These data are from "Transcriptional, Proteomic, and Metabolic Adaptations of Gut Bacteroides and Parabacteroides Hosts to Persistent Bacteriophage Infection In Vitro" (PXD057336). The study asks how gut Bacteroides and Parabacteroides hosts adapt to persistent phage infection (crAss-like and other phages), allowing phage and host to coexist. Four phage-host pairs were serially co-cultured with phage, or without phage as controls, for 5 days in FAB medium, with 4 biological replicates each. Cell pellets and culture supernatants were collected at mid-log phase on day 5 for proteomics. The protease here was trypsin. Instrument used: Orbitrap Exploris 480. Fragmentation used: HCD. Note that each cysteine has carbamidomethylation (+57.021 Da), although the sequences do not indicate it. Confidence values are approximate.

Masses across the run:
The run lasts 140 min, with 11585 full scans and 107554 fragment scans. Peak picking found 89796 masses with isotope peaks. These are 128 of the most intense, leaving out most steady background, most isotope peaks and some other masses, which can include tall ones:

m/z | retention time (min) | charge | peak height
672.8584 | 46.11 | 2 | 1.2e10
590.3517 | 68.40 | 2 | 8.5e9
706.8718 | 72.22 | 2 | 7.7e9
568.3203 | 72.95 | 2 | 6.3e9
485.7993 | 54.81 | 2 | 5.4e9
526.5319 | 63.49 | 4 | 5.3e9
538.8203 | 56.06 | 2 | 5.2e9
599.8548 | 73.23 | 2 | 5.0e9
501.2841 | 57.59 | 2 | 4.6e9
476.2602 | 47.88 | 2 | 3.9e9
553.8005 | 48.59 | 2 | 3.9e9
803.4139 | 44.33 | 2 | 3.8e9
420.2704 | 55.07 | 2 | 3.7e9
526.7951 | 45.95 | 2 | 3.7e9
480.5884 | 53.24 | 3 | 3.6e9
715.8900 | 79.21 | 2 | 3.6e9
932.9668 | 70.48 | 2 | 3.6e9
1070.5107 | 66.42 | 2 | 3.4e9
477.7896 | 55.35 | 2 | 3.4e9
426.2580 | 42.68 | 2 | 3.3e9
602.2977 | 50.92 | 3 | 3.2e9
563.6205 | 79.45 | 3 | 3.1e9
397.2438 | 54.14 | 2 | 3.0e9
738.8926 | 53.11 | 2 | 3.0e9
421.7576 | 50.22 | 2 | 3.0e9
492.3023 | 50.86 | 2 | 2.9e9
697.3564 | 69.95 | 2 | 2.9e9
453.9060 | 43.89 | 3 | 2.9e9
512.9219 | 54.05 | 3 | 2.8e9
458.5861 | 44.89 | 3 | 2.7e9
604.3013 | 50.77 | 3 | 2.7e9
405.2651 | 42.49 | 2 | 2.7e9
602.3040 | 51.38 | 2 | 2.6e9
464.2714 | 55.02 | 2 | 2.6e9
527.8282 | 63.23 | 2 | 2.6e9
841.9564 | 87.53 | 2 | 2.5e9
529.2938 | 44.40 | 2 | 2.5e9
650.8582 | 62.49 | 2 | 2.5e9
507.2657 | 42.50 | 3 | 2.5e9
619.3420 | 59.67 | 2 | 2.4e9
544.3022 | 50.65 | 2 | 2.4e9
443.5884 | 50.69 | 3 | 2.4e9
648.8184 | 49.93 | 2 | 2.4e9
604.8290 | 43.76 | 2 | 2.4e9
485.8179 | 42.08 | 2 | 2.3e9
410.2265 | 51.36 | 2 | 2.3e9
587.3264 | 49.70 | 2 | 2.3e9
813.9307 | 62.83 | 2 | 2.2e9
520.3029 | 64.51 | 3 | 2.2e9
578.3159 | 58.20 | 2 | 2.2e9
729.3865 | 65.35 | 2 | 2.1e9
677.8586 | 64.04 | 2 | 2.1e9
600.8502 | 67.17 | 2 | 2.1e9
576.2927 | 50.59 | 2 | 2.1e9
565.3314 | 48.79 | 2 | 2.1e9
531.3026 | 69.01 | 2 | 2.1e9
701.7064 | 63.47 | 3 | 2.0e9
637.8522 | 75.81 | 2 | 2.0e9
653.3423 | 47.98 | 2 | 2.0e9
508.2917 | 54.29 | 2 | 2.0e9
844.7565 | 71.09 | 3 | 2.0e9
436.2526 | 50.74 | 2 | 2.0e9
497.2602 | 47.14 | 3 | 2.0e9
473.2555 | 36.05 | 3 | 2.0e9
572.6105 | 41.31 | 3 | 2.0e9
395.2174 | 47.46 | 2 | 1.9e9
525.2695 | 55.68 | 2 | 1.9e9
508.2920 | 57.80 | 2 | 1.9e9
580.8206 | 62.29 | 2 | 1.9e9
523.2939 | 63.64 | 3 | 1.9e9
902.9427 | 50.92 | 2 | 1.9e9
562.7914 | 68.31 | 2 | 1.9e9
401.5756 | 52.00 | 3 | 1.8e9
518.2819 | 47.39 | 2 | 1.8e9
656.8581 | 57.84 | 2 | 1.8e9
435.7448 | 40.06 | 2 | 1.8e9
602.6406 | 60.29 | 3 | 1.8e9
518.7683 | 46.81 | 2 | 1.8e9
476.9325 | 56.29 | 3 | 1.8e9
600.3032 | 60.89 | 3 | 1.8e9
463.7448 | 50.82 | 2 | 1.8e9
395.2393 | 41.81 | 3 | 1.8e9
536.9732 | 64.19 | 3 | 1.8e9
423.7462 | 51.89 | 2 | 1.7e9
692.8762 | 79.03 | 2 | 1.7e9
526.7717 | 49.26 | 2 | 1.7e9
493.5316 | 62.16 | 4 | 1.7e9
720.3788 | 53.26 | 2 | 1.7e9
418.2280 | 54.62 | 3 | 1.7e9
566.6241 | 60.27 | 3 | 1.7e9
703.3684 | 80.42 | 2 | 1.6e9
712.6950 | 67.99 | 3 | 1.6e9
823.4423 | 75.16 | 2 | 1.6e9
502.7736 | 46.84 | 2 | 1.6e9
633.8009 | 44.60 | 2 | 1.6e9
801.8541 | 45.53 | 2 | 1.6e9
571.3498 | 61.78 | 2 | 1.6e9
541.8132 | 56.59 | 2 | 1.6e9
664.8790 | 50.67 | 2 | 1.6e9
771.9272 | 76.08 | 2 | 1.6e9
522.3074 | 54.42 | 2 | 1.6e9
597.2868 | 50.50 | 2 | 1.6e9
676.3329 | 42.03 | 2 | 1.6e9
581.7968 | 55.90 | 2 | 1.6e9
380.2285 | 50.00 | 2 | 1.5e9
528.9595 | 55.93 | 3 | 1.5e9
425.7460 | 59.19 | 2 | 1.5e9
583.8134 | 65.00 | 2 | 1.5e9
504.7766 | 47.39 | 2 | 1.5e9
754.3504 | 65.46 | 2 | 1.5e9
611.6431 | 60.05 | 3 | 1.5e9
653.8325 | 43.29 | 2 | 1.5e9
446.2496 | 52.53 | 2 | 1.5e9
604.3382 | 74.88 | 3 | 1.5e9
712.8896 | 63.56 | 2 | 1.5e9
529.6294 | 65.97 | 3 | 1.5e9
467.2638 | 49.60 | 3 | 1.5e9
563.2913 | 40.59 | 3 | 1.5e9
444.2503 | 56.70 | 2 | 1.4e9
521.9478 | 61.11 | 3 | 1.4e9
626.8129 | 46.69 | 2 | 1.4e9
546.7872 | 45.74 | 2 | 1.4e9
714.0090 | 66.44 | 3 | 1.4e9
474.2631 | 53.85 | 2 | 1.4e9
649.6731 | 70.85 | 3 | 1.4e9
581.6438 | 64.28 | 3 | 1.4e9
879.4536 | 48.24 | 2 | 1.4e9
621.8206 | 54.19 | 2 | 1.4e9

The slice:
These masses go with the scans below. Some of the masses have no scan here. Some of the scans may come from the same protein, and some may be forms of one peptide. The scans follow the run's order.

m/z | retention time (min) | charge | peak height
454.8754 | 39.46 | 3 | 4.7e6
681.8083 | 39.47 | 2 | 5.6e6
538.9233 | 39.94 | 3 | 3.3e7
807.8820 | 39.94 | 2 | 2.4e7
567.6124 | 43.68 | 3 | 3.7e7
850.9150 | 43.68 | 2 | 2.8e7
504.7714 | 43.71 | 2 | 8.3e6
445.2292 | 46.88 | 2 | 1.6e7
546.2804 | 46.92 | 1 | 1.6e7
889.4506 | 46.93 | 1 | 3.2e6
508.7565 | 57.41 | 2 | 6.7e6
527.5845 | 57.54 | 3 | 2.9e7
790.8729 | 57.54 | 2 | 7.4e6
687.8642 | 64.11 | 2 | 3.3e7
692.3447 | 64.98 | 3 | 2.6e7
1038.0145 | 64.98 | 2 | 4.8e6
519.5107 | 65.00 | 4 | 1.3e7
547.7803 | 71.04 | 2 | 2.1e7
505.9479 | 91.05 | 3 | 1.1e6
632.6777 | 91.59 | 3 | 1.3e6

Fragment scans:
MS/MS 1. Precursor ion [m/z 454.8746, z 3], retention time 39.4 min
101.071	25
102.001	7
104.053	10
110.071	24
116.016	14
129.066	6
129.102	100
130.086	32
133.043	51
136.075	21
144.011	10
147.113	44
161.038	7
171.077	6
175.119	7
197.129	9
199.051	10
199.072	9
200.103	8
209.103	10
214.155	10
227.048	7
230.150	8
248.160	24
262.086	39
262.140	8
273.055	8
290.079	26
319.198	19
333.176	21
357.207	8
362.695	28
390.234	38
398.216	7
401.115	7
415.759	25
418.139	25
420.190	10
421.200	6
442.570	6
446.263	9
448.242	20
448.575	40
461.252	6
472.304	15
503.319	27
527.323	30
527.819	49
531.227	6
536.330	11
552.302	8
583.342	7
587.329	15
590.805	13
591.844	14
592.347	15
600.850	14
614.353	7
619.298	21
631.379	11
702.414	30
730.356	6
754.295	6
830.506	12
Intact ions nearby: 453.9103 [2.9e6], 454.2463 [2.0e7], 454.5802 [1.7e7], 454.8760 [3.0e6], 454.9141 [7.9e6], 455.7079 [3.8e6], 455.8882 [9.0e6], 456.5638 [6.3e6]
Fragment ions: {"147.113": "y1+", "262.140": "y2+", "333.176": "y3+", "446.263": "y4+", "209.103": "b2+", "754.295": "b7+", "129.102": "y1-H2O+", "130.086": "y1-NH3+", "110.071": "imm H", "133.043": "imm C(cam)", "136.075": "imm Y"}
Putative IDs:
#1 AHVDCGNYLADK, 99%
Protein: Glutamine cyclotransferase (DWX27_17885, A0A3E4L368, Bacteroides intestinalis)
Probable second peptide in the scan: CEQIKAQIAATK, charge 3, m/z 454.25; its peaks: y2+ 248.160, b2+ 290.079, y3+ 319.198, y4+ 390.234, b3+ 418.139, y5+ 503.319, b4+ 531.227, y6+ 631.379, y7+ 702.414, b6+ 730.356, y8+ 830.506

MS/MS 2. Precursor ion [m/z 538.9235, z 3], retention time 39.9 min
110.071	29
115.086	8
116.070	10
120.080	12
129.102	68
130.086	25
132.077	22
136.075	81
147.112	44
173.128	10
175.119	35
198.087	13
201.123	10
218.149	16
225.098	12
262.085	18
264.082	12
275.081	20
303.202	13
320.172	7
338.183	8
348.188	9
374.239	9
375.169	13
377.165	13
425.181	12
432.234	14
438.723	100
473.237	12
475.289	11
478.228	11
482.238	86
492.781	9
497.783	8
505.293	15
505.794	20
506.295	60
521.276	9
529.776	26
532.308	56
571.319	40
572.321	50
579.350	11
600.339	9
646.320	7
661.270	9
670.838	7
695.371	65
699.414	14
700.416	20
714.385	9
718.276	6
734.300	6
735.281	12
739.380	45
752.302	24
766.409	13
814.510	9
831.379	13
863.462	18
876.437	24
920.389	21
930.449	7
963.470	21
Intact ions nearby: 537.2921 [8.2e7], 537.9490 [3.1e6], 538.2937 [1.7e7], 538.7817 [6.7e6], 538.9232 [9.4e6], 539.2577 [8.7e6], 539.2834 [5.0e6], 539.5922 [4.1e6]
Fragment ions: {"147.112": "y1+", "218.149": "y2+", "374.239": "y4+", "475.289": "y5+", "532.308": "y6+", "695.371": "y7+", "348.188": "y7++", "766.409": "y8+", "863.462": "y9+", "432.234": "y9++", "275.081": "b2+", "752.302": "b6+", "425.181": "b7++", "920.389": "b8+", "129.102": "y1-H2O+", "130.086": "y1-NH3+", "201.123": "y2-NH3+", "735.281": "b6-NH3+", "478.228": "int(YKAD)", "136.075": "imm Y"}
Putative IDs:
#1 NCYKADPAYGTGVAK, 99%
Protein: Catalase (DWX27_12075, A0A412P8W0, Bacteroides intestinalis)
Probable second peptide in the scan: ISHCYIGVK, charge 2, m/z 538.78; its peaks: y3+ 303.202, b3+ 338.183, y5+ 579.350, y6+ 739.380, b7+ 831.379, y7+ 876.437, b8+ 930.449, y8+ 963.470

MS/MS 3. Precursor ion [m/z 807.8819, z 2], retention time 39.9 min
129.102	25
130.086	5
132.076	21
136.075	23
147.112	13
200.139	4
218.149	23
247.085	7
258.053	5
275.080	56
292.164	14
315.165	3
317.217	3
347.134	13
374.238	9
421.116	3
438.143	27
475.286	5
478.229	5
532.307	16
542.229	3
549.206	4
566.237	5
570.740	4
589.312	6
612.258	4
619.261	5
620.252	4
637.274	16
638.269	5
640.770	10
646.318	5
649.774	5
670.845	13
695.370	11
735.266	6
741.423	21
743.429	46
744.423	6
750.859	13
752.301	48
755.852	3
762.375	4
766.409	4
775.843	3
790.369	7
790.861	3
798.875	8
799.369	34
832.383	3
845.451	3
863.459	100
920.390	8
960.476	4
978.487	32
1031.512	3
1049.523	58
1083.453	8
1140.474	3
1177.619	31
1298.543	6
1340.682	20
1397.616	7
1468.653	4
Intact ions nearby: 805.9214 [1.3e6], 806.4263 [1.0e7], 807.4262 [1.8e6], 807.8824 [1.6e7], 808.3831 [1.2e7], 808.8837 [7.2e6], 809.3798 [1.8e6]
Same neutral mass as scan 2, in a different charge state and at about the same time. The peaks in common include that scan's y1+, y2+, y4+, y5+, y6+, y7+, y8+ and y9+.
Fragment ions: {"147.112": "y1+", "218.149": "y2+", "317.217": "y3+", "374.238": "y4+", "475.286": "y5+", "532.307": "y6+", "695.370": "y7+", "766.409": "y8+", "863.459": "y9+", "978.487": "y10+", "1049.523": "y11+", "1177.619": "y12+", "589.312": "y12++", "1340.682": "y13+", "670.845": "y13++", "750.859": "y14++", "275.080": "b2+", "438.143": "b3+", "566.237": "b4+", "637.274": "b5+", "752.301": "b6+", "920.390": "b8+", "1083.453": "b9+", "542.229": "b9++", "1140.474": "b10+", "570.740": "b10++", "1298.543": "b12+", "649.774": "b12++", "1397.616": "b13+", "1468.653": "b14+", "129.102": "y1-H2O+", "130.086": "y1-NH3+", "200.139": "y2-H2O+", "845.451": "y9-H2O+", "960.476": "y10-H2O+", "1031.512": "y11-H2O+", "258.053": "b2-NH3+", "421.116": "b3-NH3+", "549.206": "b4-NH3+", "619.261": "b5-H2O+", "620.252": "b5-NH3+", "612.258": "b11-H2O++", "640.770": "b12-H2O++", "247.085": "a2+", "798.875": "precursor-H2O++", "799.369": "precursor-NH3++", "292.164": "int(YK)", "315.165": "int(KAD)", "478.229": "int(YKAD)", "136.075": "imm Y"}
Putative IDs:
#1 NCYKADPAYGTGVAK, 99%
Protein: Catalase (DWX27_12075, A0A412P8W0, Bacteroides intestinalis)

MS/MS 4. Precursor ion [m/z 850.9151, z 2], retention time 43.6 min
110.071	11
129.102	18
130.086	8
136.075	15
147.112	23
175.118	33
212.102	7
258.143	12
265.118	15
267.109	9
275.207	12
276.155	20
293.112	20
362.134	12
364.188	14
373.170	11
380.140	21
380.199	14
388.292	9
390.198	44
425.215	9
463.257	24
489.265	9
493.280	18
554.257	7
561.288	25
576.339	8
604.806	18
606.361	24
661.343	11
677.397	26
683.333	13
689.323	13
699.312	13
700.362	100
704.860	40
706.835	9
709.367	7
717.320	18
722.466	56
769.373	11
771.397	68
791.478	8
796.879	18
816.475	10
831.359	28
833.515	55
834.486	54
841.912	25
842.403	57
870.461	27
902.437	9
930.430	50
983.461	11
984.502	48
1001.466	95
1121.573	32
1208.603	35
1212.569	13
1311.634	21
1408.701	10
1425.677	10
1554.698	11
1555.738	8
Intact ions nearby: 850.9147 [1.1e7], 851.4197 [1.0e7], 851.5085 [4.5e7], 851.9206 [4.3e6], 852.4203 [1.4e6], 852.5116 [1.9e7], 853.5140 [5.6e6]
Fragment ions: {"147.112": "y1+", "276.155": "y2+", "390.198": "y3+", "489.265": "y4+", "700.362": "y6+", "771.397": "y7+", "870.461": "y8+", "984.502": "y9+", "1121.573": "y10+", "561.288": "y10++", "1208.603": "y11+", "604.806": "y11++", "661.343": "y12++", "1408.701": "y13+", "704.860": "y13++", "769.373": "y14++", "293.112": "b2+", "380.140": "b3+", "717.320": "b6+", "831.359": "b7+", "930.430": "b8+", "1001.466": "b9+", "1212.569": "b11+", "1311.634": "b12+", "1425.677": "b13+", "1554.698": "b14+", "129.102": "y1-H2O+", "130.086": "y1-NH3+", "258.143": "y2-H2O+", "373.170": "y3-NH3+", "683.333": "y6-NH3+", "362.134": "b3-H2O+", "699.312": "b6-H2O+", "983.461": "b9-H2O+", "265.118": "a2+", "689.323": "a6+", "902.437": "a8+", "841.912": "precursor-H2O++", "842.403": "precursor-NH3++", "212.102": "int(PN)", "425.215": "int(SLSH)", "554.257": "int(PNVNE)", "110.071": "imm H", "136.075": "imm Y"}
Putative IDs:
#1 YESLSHNVAPNVNEK, 99%
Protein: Glutamine cyclotransferase (DWX27_17885, A0A3E4L368, Bacteroides intestinalis)

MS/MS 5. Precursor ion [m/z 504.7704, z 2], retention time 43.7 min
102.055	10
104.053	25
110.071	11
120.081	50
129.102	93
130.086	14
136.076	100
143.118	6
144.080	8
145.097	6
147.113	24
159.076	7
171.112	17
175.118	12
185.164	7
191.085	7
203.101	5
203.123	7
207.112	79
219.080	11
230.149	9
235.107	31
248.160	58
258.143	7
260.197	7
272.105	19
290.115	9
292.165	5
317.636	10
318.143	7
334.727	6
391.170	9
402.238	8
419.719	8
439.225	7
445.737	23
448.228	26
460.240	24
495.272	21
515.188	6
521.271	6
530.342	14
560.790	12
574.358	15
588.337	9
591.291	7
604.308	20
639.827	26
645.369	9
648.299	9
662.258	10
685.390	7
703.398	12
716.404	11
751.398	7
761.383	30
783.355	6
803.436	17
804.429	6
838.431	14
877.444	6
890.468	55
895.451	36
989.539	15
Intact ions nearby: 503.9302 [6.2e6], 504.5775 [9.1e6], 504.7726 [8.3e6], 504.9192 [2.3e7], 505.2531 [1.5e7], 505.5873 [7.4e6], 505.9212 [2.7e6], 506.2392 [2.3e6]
Fragment ions: {"147.113": "y1+", "248.160": "y2+", "460.240": "y4+", "588.337": "y5+", "751.398": "y6+", "838.431": "y7+", "419.719": "y7++", "895.451": "y8+", "448.228": "y8++", "171.112": "b2+", "258.143": "b3+", "761.383": "b7+", "129.102": "y1-H2O+", "130.086": "y1-NH3+", "877.444": "y8-H2O+", "439.225": "y8-H2O++", "143.118": "a2+", "230.149": "a3+", "136.076": "imm Y"}
Putative IDs:
#1 IGSYKPDTK, 99%
Protein: Glutamine cyclotransferase (DWX27_17885, A0A3E4L368, Bacteroides intestinalis)

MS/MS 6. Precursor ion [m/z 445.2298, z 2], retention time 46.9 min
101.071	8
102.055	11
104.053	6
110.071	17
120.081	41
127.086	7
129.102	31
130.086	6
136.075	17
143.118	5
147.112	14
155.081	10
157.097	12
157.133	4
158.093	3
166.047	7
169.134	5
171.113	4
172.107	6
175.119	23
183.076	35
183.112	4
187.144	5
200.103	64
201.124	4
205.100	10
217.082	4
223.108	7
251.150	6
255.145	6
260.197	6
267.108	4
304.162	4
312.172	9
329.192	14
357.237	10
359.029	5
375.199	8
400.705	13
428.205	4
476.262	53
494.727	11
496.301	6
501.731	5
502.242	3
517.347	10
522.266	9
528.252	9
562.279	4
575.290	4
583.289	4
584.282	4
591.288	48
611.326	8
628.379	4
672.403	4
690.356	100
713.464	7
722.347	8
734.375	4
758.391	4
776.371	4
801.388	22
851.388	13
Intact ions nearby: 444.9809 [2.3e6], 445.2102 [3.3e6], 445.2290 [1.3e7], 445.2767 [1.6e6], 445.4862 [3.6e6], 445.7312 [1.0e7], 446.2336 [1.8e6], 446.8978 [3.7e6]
Fragment ions: {"175.119": "y1+", "329.192": "y3+", "476.262": "y4+", "591.288": "y5+", "690.356": "y6+", "200.103": "b2+", "158.093": "y1-NH3+", "255.145": "y2-NH3+", "801.388": "y7-NH3+", "400.705": "y7-H2O++", "183.076": "b2-NH3+", "172.107": "a2+", "127.086": "int(GP-CO)", "155.081": "int(GP)", "101.071": "imm Q", "120.081": "imm F"}
Putative IDs:
#1 AQVDFGPR, 99%
Protein: Glutamine cyclotransferase (DWX27_17885, A0A3E4L368, Bacteroides intestinalis)

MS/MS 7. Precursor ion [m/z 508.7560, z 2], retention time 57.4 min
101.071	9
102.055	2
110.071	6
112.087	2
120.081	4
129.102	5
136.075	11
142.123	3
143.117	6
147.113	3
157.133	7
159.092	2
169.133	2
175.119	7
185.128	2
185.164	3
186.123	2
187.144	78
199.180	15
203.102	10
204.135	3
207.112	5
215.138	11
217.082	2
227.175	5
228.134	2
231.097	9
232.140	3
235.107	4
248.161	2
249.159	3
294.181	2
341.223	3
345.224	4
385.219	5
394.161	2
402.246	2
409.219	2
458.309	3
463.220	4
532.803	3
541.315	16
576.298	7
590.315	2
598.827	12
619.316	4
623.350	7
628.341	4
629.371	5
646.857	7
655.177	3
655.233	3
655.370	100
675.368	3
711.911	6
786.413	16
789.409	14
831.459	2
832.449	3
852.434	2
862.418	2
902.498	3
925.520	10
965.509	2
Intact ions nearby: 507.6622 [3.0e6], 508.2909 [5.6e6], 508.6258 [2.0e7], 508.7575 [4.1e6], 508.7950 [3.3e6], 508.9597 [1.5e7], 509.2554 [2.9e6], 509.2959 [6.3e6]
Fragment ions: {"175.119": "y1+", "409.219": "y3+", "623.350": "y5+", "786.413": "y6+", "231.097": "b2+", "394.161": "b3+", "203.102": "a2+", "102.055": "imm E", "112.087": "imm R-NH3", "120.081": "imm F", "136.075": "imm Y"}
Putative IDs:
#1 TEYITFSR, 90%
Protein: Glycerophosphodiester phosphodiesterase (DWW10_15835, A0A412Y2D9, Bacteroides intestinalis)
Probable second peptide in the scan: IINVLGSDGK, charge 2, m/z 508.29; its peaks: y1+ 147.113, y2+ 204.135, b2+ 227.175, y6+ 576.298, y7+ 675.368, y8+ 789.409, y9+ 902.498

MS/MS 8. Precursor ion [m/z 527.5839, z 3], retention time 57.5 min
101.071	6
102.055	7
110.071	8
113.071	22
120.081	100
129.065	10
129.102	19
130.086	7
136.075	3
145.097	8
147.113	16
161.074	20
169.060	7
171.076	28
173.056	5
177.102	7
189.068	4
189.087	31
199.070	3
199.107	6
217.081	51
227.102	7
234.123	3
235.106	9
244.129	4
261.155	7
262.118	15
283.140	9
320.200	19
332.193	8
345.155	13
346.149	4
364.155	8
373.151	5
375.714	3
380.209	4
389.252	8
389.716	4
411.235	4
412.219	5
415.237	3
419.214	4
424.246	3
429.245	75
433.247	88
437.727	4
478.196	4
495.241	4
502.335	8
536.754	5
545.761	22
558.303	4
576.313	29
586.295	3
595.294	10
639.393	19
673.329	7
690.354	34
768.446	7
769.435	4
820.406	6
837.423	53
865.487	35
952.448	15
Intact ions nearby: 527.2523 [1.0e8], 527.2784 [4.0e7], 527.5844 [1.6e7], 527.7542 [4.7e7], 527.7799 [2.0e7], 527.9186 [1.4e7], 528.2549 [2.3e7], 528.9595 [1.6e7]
Fragment ions: {"147.113": "y1+", "261.155": "y2+", "380.209": "y6++", "437.727": "y7++", "495.241": "y8++", "545.761": "y9++", "595.294": "y10++", "129.102": "y1-H2O+", "130.086": "y1-NH3+", "244.129": "y2-NH3+", "536.754": "y9-H2O++", "586.295": "y10-H2O++", "169.060": "b2-H2O+", "373.151": "b4-H2O+", "102.055": "a1+", "262.118": "int(GGF)", "110.071": "imm H", "120.081": "imm F"}
Putative IDs:
#1 EGGFVTDDHTFINK as its M+1 isotope, 98%
Protein: Glutamine cyclotransferase (DWX27_17885, A0A3E4L368, Bacteroides intestinalis)

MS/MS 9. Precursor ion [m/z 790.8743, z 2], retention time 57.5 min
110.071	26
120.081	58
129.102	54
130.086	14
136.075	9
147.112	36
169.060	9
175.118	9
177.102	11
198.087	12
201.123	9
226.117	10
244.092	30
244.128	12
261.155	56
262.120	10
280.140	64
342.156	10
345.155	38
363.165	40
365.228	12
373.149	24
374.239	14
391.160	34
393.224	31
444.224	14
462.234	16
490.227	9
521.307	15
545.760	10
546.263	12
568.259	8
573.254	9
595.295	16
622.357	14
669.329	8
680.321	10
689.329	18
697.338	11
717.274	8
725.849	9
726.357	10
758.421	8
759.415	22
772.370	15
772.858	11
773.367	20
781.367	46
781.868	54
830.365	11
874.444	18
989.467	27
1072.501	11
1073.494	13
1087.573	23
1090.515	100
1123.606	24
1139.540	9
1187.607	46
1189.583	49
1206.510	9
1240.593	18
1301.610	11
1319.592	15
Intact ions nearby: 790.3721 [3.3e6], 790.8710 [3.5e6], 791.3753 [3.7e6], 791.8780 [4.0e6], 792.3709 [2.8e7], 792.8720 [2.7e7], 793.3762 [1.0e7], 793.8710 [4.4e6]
Fragment ions: {"147.112": "y1+", "261.155": "y2+", "374.239": "y3+", "521.307": "y4+", "622.357": "y5+", "759.415": "y6+", "874.444": "y7+", "989.467": "y8+", "1090.515": "y9+", "545.760": "y9++", "1189.583": "y10+", "595.295": "y10++", "697.338": "y12++", "725.849": "y13++", "244.092": "b3+", "391.160": "b4+", "490.227": "b5+", "1206.510": "b11+", "1319.592": "b12+", "129.102": "y1-H2O+", "130.086": "y1-NH3+", "244.128": "y2-NH3+", "1072.501": "y9-H2O+", "1073.494": "y9-NH3+", "169.060": "b2-H2O+", "373.149": "b4-H2O+", "363.165": "a4+", "462.234": "a5+", "781.367": "precursor-H2O++", "201.123": "int(VT)", "262.120": "int(GGF)", "110.071": "imm H", "120.081": "imm F", "546.263": "y9++ M+1", "781.868": "precursor-H2O++ M+1"}
Putative IDs:
#1 EGGFVTDDHTFINK as its M+1 isotope, 99%
Protein: Glutamine cyclotransferase (DWX27_17885, A0A3E4L368, Bacteroides intestinalis)

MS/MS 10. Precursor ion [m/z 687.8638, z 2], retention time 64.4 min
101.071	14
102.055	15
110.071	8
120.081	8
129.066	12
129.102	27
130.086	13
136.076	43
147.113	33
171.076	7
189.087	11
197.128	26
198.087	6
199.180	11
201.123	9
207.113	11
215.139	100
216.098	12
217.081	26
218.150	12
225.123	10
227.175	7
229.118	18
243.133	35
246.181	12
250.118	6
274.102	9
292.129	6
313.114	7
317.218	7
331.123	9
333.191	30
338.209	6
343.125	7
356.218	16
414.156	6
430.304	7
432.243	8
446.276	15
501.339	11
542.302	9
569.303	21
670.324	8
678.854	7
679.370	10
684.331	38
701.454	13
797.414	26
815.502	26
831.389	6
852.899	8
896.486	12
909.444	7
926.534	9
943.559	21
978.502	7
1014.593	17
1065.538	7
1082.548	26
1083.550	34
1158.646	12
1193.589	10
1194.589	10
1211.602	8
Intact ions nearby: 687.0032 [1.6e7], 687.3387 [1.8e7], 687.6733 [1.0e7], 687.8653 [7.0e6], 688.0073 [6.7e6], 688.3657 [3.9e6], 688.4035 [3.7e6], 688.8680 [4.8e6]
Fragment ions: {"147.113": "y1+", "246.181": "y2+", "430.304": "y4+", "501.339": "y5+", "701.454": "y7+", "815.502": "y8+", "943.559": "y9+", "1014.593": "y10+", "1158.646": "y12+", "217.081": "b2+", "274.102": "b3+", "129.102": "y1-H2O+", "130.086": "y1-NH3+", "926.534": "y9-NH3+", "343.125": "b4-H2O+", "189.087": "a2+", "678.854": "precursor-H2O++", "198.087": "int(GSA-H2O)", "216.098": "int(GSA)", "331.123": "int(DGSA)", "101.071": "imm Q"}
Putative IDs:
#1 TDGSAQNSIAALVK, 99%
Protein: Glycerophosphodiester phosphodiesterase (DWW10_15835, A0A412Y2D9, Bacteroides intestinalis)

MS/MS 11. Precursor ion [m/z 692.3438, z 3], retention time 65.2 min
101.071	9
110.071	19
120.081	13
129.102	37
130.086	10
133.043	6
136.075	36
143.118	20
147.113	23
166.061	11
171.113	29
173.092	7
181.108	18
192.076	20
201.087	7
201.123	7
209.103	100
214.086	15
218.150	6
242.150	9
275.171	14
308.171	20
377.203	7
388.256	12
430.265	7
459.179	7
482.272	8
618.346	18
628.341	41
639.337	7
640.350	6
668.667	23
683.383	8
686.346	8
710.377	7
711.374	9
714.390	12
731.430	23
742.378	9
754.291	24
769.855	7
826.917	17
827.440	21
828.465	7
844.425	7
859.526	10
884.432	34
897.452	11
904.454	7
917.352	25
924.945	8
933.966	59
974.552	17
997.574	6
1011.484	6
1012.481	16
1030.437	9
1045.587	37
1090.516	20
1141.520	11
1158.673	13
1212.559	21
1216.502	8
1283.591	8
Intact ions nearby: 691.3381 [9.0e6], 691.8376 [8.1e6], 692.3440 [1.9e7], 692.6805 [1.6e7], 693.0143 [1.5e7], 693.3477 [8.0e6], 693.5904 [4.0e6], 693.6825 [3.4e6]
Relative to scan 1, this peptide measures about 712.41 Da heavier. Recurring here: scan 1's b2+, b7+ and y1+. Moved by the same mass: scan 1's y2+ to 974.552 (y9+ here), y3+ to 1045.587 (y10+ here), y4+ to 1158.673 (y11+ here).
Fragment ions: {"147.113": "y1+", "218.150": "y2+", "275.171": "y3+", "388.256": "y4+", "618.346": "y6+", "731.430": "y7+", "859.526": "y8+", "430.265": "y8++", "974.552": "y9+", "1045.587": "y10+", "1158.673": "y11+", "826.917": "y15++", "884.432": "y16++", "933.966": "y17++", "668.667": "y18+++", "209.103": "b2+", "308.171": "b3+", "754.291": "b7+", "917.352": "b8+", "459.179": "b8++", "1030.437": "b9+", "1216.502": "b11+", "129.102": "y1-H2O+", "130.086": "y1-NH3+", "201.123": "y2-NH3+", "181.108": "a2+", "686.346": "precursor-H2O+++", "143.118": "int(LG-CO)", "171.113": "int(LG)", "242.150": "int(LGA)", "110.071": "imm H", "133.043": "imm C(cam)", "136.075": "imm Y"}
Putative IDs:
#1 AHVDCGNYLADKLTELGAK, 99%
Protein: Glutamine cyclotransferase (DWX27_17885, A0A3E4L368, Bacteroides intestinalis)

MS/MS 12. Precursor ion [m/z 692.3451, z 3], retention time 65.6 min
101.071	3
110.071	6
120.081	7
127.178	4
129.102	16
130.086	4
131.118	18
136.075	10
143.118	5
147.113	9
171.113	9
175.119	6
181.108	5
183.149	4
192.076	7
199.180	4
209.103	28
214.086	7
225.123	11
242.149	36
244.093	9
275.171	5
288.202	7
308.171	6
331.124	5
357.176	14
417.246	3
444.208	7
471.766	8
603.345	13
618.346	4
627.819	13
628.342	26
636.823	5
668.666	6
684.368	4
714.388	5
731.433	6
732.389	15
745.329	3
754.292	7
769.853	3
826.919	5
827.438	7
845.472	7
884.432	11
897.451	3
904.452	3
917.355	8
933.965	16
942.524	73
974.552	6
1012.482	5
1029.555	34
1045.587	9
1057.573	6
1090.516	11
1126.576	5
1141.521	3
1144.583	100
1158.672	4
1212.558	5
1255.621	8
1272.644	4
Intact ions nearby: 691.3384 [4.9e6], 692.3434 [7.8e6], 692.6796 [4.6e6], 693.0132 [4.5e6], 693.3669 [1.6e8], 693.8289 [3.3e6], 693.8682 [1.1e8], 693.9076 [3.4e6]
Same precursor as scan 11 and at about the same time. Recurring here: that scan's y7+, y9+, y10+, y11+, y15++, y16++, y17++ and y18+++.
Fragment ions: {"147.113": "y1+", "275.171": "y3+", "618.346": "y6+", "731.433": "y7+", "974.552": "y9+", "1045.587": "y10+", "1158.672": "y11+", "826.919": "y15++", "884.432": "y16++", "933.965": "y17++", "668.666": "y18+++", "209.103": "b2+", "308.171": "b3+", "754.292": "b7+", "917.355": "b8+", "129.102": "y1-H2O+", "130.086": "y1-NH3+", "181.108": "a2+", "242.149": "int(LGA)", "110.071": "imm H", "136.075": "imm Y"}
Putative IDs:
#1 AHVDCGNYLADKLTELGAK, 99%
Protein: Glutamine cyclotransferase (DWX27_17885, A0A3E4L368, Bacteroides intestinalis)

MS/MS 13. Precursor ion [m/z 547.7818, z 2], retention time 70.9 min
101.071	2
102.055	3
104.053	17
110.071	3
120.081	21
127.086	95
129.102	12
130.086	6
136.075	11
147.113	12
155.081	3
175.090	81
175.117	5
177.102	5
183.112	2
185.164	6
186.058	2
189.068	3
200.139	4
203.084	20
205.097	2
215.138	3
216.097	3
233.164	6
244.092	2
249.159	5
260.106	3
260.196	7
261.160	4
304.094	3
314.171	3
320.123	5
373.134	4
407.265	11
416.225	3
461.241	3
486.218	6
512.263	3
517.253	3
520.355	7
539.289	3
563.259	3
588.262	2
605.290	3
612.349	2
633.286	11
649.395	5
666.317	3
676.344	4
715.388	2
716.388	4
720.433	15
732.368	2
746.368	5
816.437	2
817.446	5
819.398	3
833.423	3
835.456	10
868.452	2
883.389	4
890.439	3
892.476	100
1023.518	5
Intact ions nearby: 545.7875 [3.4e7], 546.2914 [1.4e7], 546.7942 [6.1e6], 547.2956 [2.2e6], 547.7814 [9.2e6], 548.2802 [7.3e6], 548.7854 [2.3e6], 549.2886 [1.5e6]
Fragment ions: {"147.113": "y1+", "260.196": "y2+", "407.265": "y3+", "520.355": "y4+", "649.395": "y5+", "720.433": "y6+", "835.456": "y7+", "892.476": "y8+", "1023.518": "y9+", "512.263": "y9++", "203.084": "b2+", "260.106": "b3+", "129.102": "y1-H2O+", "130.086": "y1-NH3+", "817.446": "y7-H2O+", "175.090": "a2+", "189.068": "int(MG)", "233.164": "int(LF-CO)", "244.092": "int(GDA)", "261.160": "int(LF)", "304.094": "int(MGD)", "314.171": "int(AEL)", "373.134": "int(GDAE)", "461.241": "int(AELF)", "102.055": "imm E", "104.053": "imm M", "120.081": "imm F"}
Putative IDs:
#1 AMGDAELFIK, 99%
Protein: Catalase (DWX27_12075, A0A412P8W0, Bacteroides intestinalis)

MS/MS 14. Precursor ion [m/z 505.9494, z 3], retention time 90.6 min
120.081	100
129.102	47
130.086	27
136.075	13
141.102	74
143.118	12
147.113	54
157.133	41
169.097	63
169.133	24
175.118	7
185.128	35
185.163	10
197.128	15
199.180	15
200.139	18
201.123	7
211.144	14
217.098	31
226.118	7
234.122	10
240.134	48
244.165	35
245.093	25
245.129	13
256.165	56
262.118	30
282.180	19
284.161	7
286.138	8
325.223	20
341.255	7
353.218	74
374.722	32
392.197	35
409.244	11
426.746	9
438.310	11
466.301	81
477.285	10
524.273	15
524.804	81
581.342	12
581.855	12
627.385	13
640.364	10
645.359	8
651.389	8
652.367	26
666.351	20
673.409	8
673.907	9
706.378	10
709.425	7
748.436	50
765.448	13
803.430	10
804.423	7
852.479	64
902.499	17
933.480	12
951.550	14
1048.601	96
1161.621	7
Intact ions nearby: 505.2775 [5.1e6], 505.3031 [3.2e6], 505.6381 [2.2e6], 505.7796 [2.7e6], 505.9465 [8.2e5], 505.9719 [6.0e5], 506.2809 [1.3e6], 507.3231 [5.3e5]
Fragment ions: {"147.113": "y1+", "244.165": "y4++", "286.138": "b3+", "129.102": "y1-H2O+", "130.086": "y1-NH3+", "143.118": "a2+"}
Putative IDs:
#1 GIDIMRQNTNIIK, 55%

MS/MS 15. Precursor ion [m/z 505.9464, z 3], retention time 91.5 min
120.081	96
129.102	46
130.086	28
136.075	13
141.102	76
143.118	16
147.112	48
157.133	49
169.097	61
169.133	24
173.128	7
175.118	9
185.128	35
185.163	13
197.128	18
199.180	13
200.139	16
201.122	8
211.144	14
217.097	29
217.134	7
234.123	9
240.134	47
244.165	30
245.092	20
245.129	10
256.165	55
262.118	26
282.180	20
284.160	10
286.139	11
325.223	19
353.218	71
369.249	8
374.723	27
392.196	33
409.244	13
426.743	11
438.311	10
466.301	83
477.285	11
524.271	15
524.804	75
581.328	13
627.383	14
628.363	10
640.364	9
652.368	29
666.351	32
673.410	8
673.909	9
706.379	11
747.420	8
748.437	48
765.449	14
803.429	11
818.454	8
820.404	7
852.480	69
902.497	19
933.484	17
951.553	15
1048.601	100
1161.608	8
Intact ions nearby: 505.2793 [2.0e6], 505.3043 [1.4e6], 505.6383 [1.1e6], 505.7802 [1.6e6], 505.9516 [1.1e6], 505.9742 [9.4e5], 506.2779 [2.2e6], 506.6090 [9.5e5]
Fragment ions: {"175.118": "y1+", "747.420": "y6+", "818.454": "y7+", "933.484": "y8+", "666.351": "y12++", "185.128": "b2+", "157.133": "a2+"}
Putative IDs:
#1 ALGIDLDAALKEMR, 90%
Protein: Catalase (DWX27_12075, A0A412P8W0, Bacteroides intestinalis)

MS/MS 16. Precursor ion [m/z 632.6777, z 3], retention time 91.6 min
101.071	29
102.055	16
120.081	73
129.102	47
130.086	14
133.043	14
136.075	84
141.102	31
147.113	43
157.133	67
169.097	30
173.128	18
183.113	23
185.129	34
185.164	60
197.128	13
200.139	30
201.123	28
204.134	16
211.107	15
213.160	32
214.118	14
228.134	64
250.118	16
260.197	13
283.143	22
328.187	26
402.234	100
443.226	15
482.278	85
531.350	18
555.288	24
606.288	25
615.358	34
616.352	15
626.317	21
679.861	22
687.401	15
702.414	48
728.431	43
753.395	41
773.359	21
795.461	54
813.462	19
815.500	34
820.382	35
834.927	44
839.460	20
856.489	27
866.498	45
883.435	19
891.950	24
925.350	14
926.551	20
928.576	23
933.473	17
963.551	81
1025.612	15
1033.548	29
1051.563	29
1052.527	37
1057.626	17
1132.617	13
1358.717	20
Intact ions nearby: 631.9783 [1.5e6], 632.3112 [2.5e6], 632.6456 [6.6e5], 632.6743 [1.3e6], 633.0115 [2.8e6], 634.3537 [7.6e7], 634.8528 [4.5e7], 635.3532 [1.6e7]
Fragment ions: {"147.113": "y1+", "260.197": "y2+", "531.350": "y5+", "795.461": "y7+", "866.498": "y8+", "963.551": "y9+", "482.278": "y9++", "201.123": "b2+", "443.226": "b4+", "606.288": "b5+", "820.382": "b7+", "933.473": "b8+", "129.102": "y1-H2O+", "130.086": "y1-NH3+", "183.113": "b2-H2O+", "173.128": "a2+", "328.187": "int(VDL)", "101.071": "imm Q", "136.075": "imm Y"}
Putative IDs:
#1 VTNQYVDLPAYTGTLLK, 99%
Protein: Glutamine cyclotransferase (DWX27_17885, A0A3E4L368, Bacteroides intestinalis)
Probable second peptide in the scan: ALSDFCCALQINVPTGK, charge 3, m/z 631.98; its peaks: b2+ 185.129, y2+ 204.134, y4+ 402.234, y7+ 728.431, y8+ 856.489, b8+ 925.350

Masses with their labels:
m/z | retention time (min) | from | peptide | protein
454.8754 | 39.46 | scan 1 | AHVDCGNYLADK | Glutamine cyclotransferase (A0A3E4L368)
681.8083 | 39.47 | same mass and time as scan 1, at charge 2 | AHVDCGNYLADK | Glutamine cyclotransferase (A0A3E4L368)
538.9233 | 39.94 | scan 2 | NCYKADPAYGTGVAK | Catalase (A0A412P8W0)
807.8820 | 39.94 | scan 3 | NCYKADPAYGTGVAK | Catalase (A0A412P8W0)
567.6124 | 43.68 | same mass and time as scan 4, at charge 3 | YESLSHNVAPNVNEK | Glutamine cyclotransferase (A0A3E4L368)
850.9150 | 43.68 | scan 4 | YESLSHNVAPNVNEK | Glutamine cyclotransferase (A0A3E4L368)
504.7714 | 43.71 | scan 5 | IGSYKPDTK | Glutamine cyclotransferase (A0A3E4L368)
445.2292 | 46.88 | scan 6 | AQVDFGPR | Glutamine cyclotransferase (A0A3E4L368)
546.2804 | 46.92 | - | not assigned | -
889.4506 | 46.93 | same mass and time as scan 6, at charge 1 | AQVDFGPR | Glutamine cyclotransferase (A0A3E4L368)
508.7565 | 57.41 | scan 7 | TEYITFSR | Glycerophosphodiester phosphodiesterase (A0A412Y2D9)
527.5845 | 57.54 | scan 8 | EGGFVTDDHTFINK as its M+1 isotope | Glutamine cyclotransferase (A0A3E4L368)
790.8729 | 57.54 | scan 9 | EGGFVTDDHTFINK as its M+1 isotope | Glutamine cyclotransferase (A0A3E4L368)
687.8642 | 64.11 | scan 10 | TDGSAQNSIAALVK | Glycerophosphodiester phosphodiesterase (A0A412Y2D9)
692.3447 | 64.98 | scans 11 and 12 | AHVDCGNYLADKLTELGAK | Glutamine cyclotransferase (A0A3E4L368)
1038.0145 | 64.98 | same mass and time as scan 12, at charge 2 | AHVDCGNYLADKLTELGAK | Glutamine cyclotransferase (A0A3E4L368)
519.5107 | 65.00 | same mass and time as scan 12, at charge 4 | AHVDCGNYLADKLTELGAK | Glutamine cyclotransferase (A0A3E4L368)
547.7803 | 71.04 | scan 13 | AMGDAELFIK | Catalase (A0A412P8W0)
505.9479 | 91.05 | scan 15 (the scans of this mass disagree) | ALGIDLDAALKEMR | Catalase (A0A412P8W0)
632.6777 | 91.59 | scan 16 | VTNQYVDLPAYTGTLLK | Glutamine cyclotransferase (A0A3E4L368)

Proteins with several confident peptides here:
- Scans 1, 4, 5, 6, 8, 9, 11, 12 and 16: 7 peptides of Glutamine cyclotransferase (DWX27_17885, A0A3E4L368, Bacteroides intestinalis). These scans cover residues 55-62, 68-103, 108-116, 234-248 and 266-279 of its 331 residues.
- Scans 2, 3, 13 and 15: 3 peptides of Catalase (DWX27_12075, A0A412P8W0, Bacteroides intestinalis). These scans cover residues 445-454 and 460-488 of its 488 residues.
- Scans 7 and 10: 2 peptides of Glycerophosphodiester phosphodiesterase (DWW10_15835, A0A412Y2D9, Bacteroides intestinalis). These scans cover residues 36-49 and 152-159 of its 256 residues.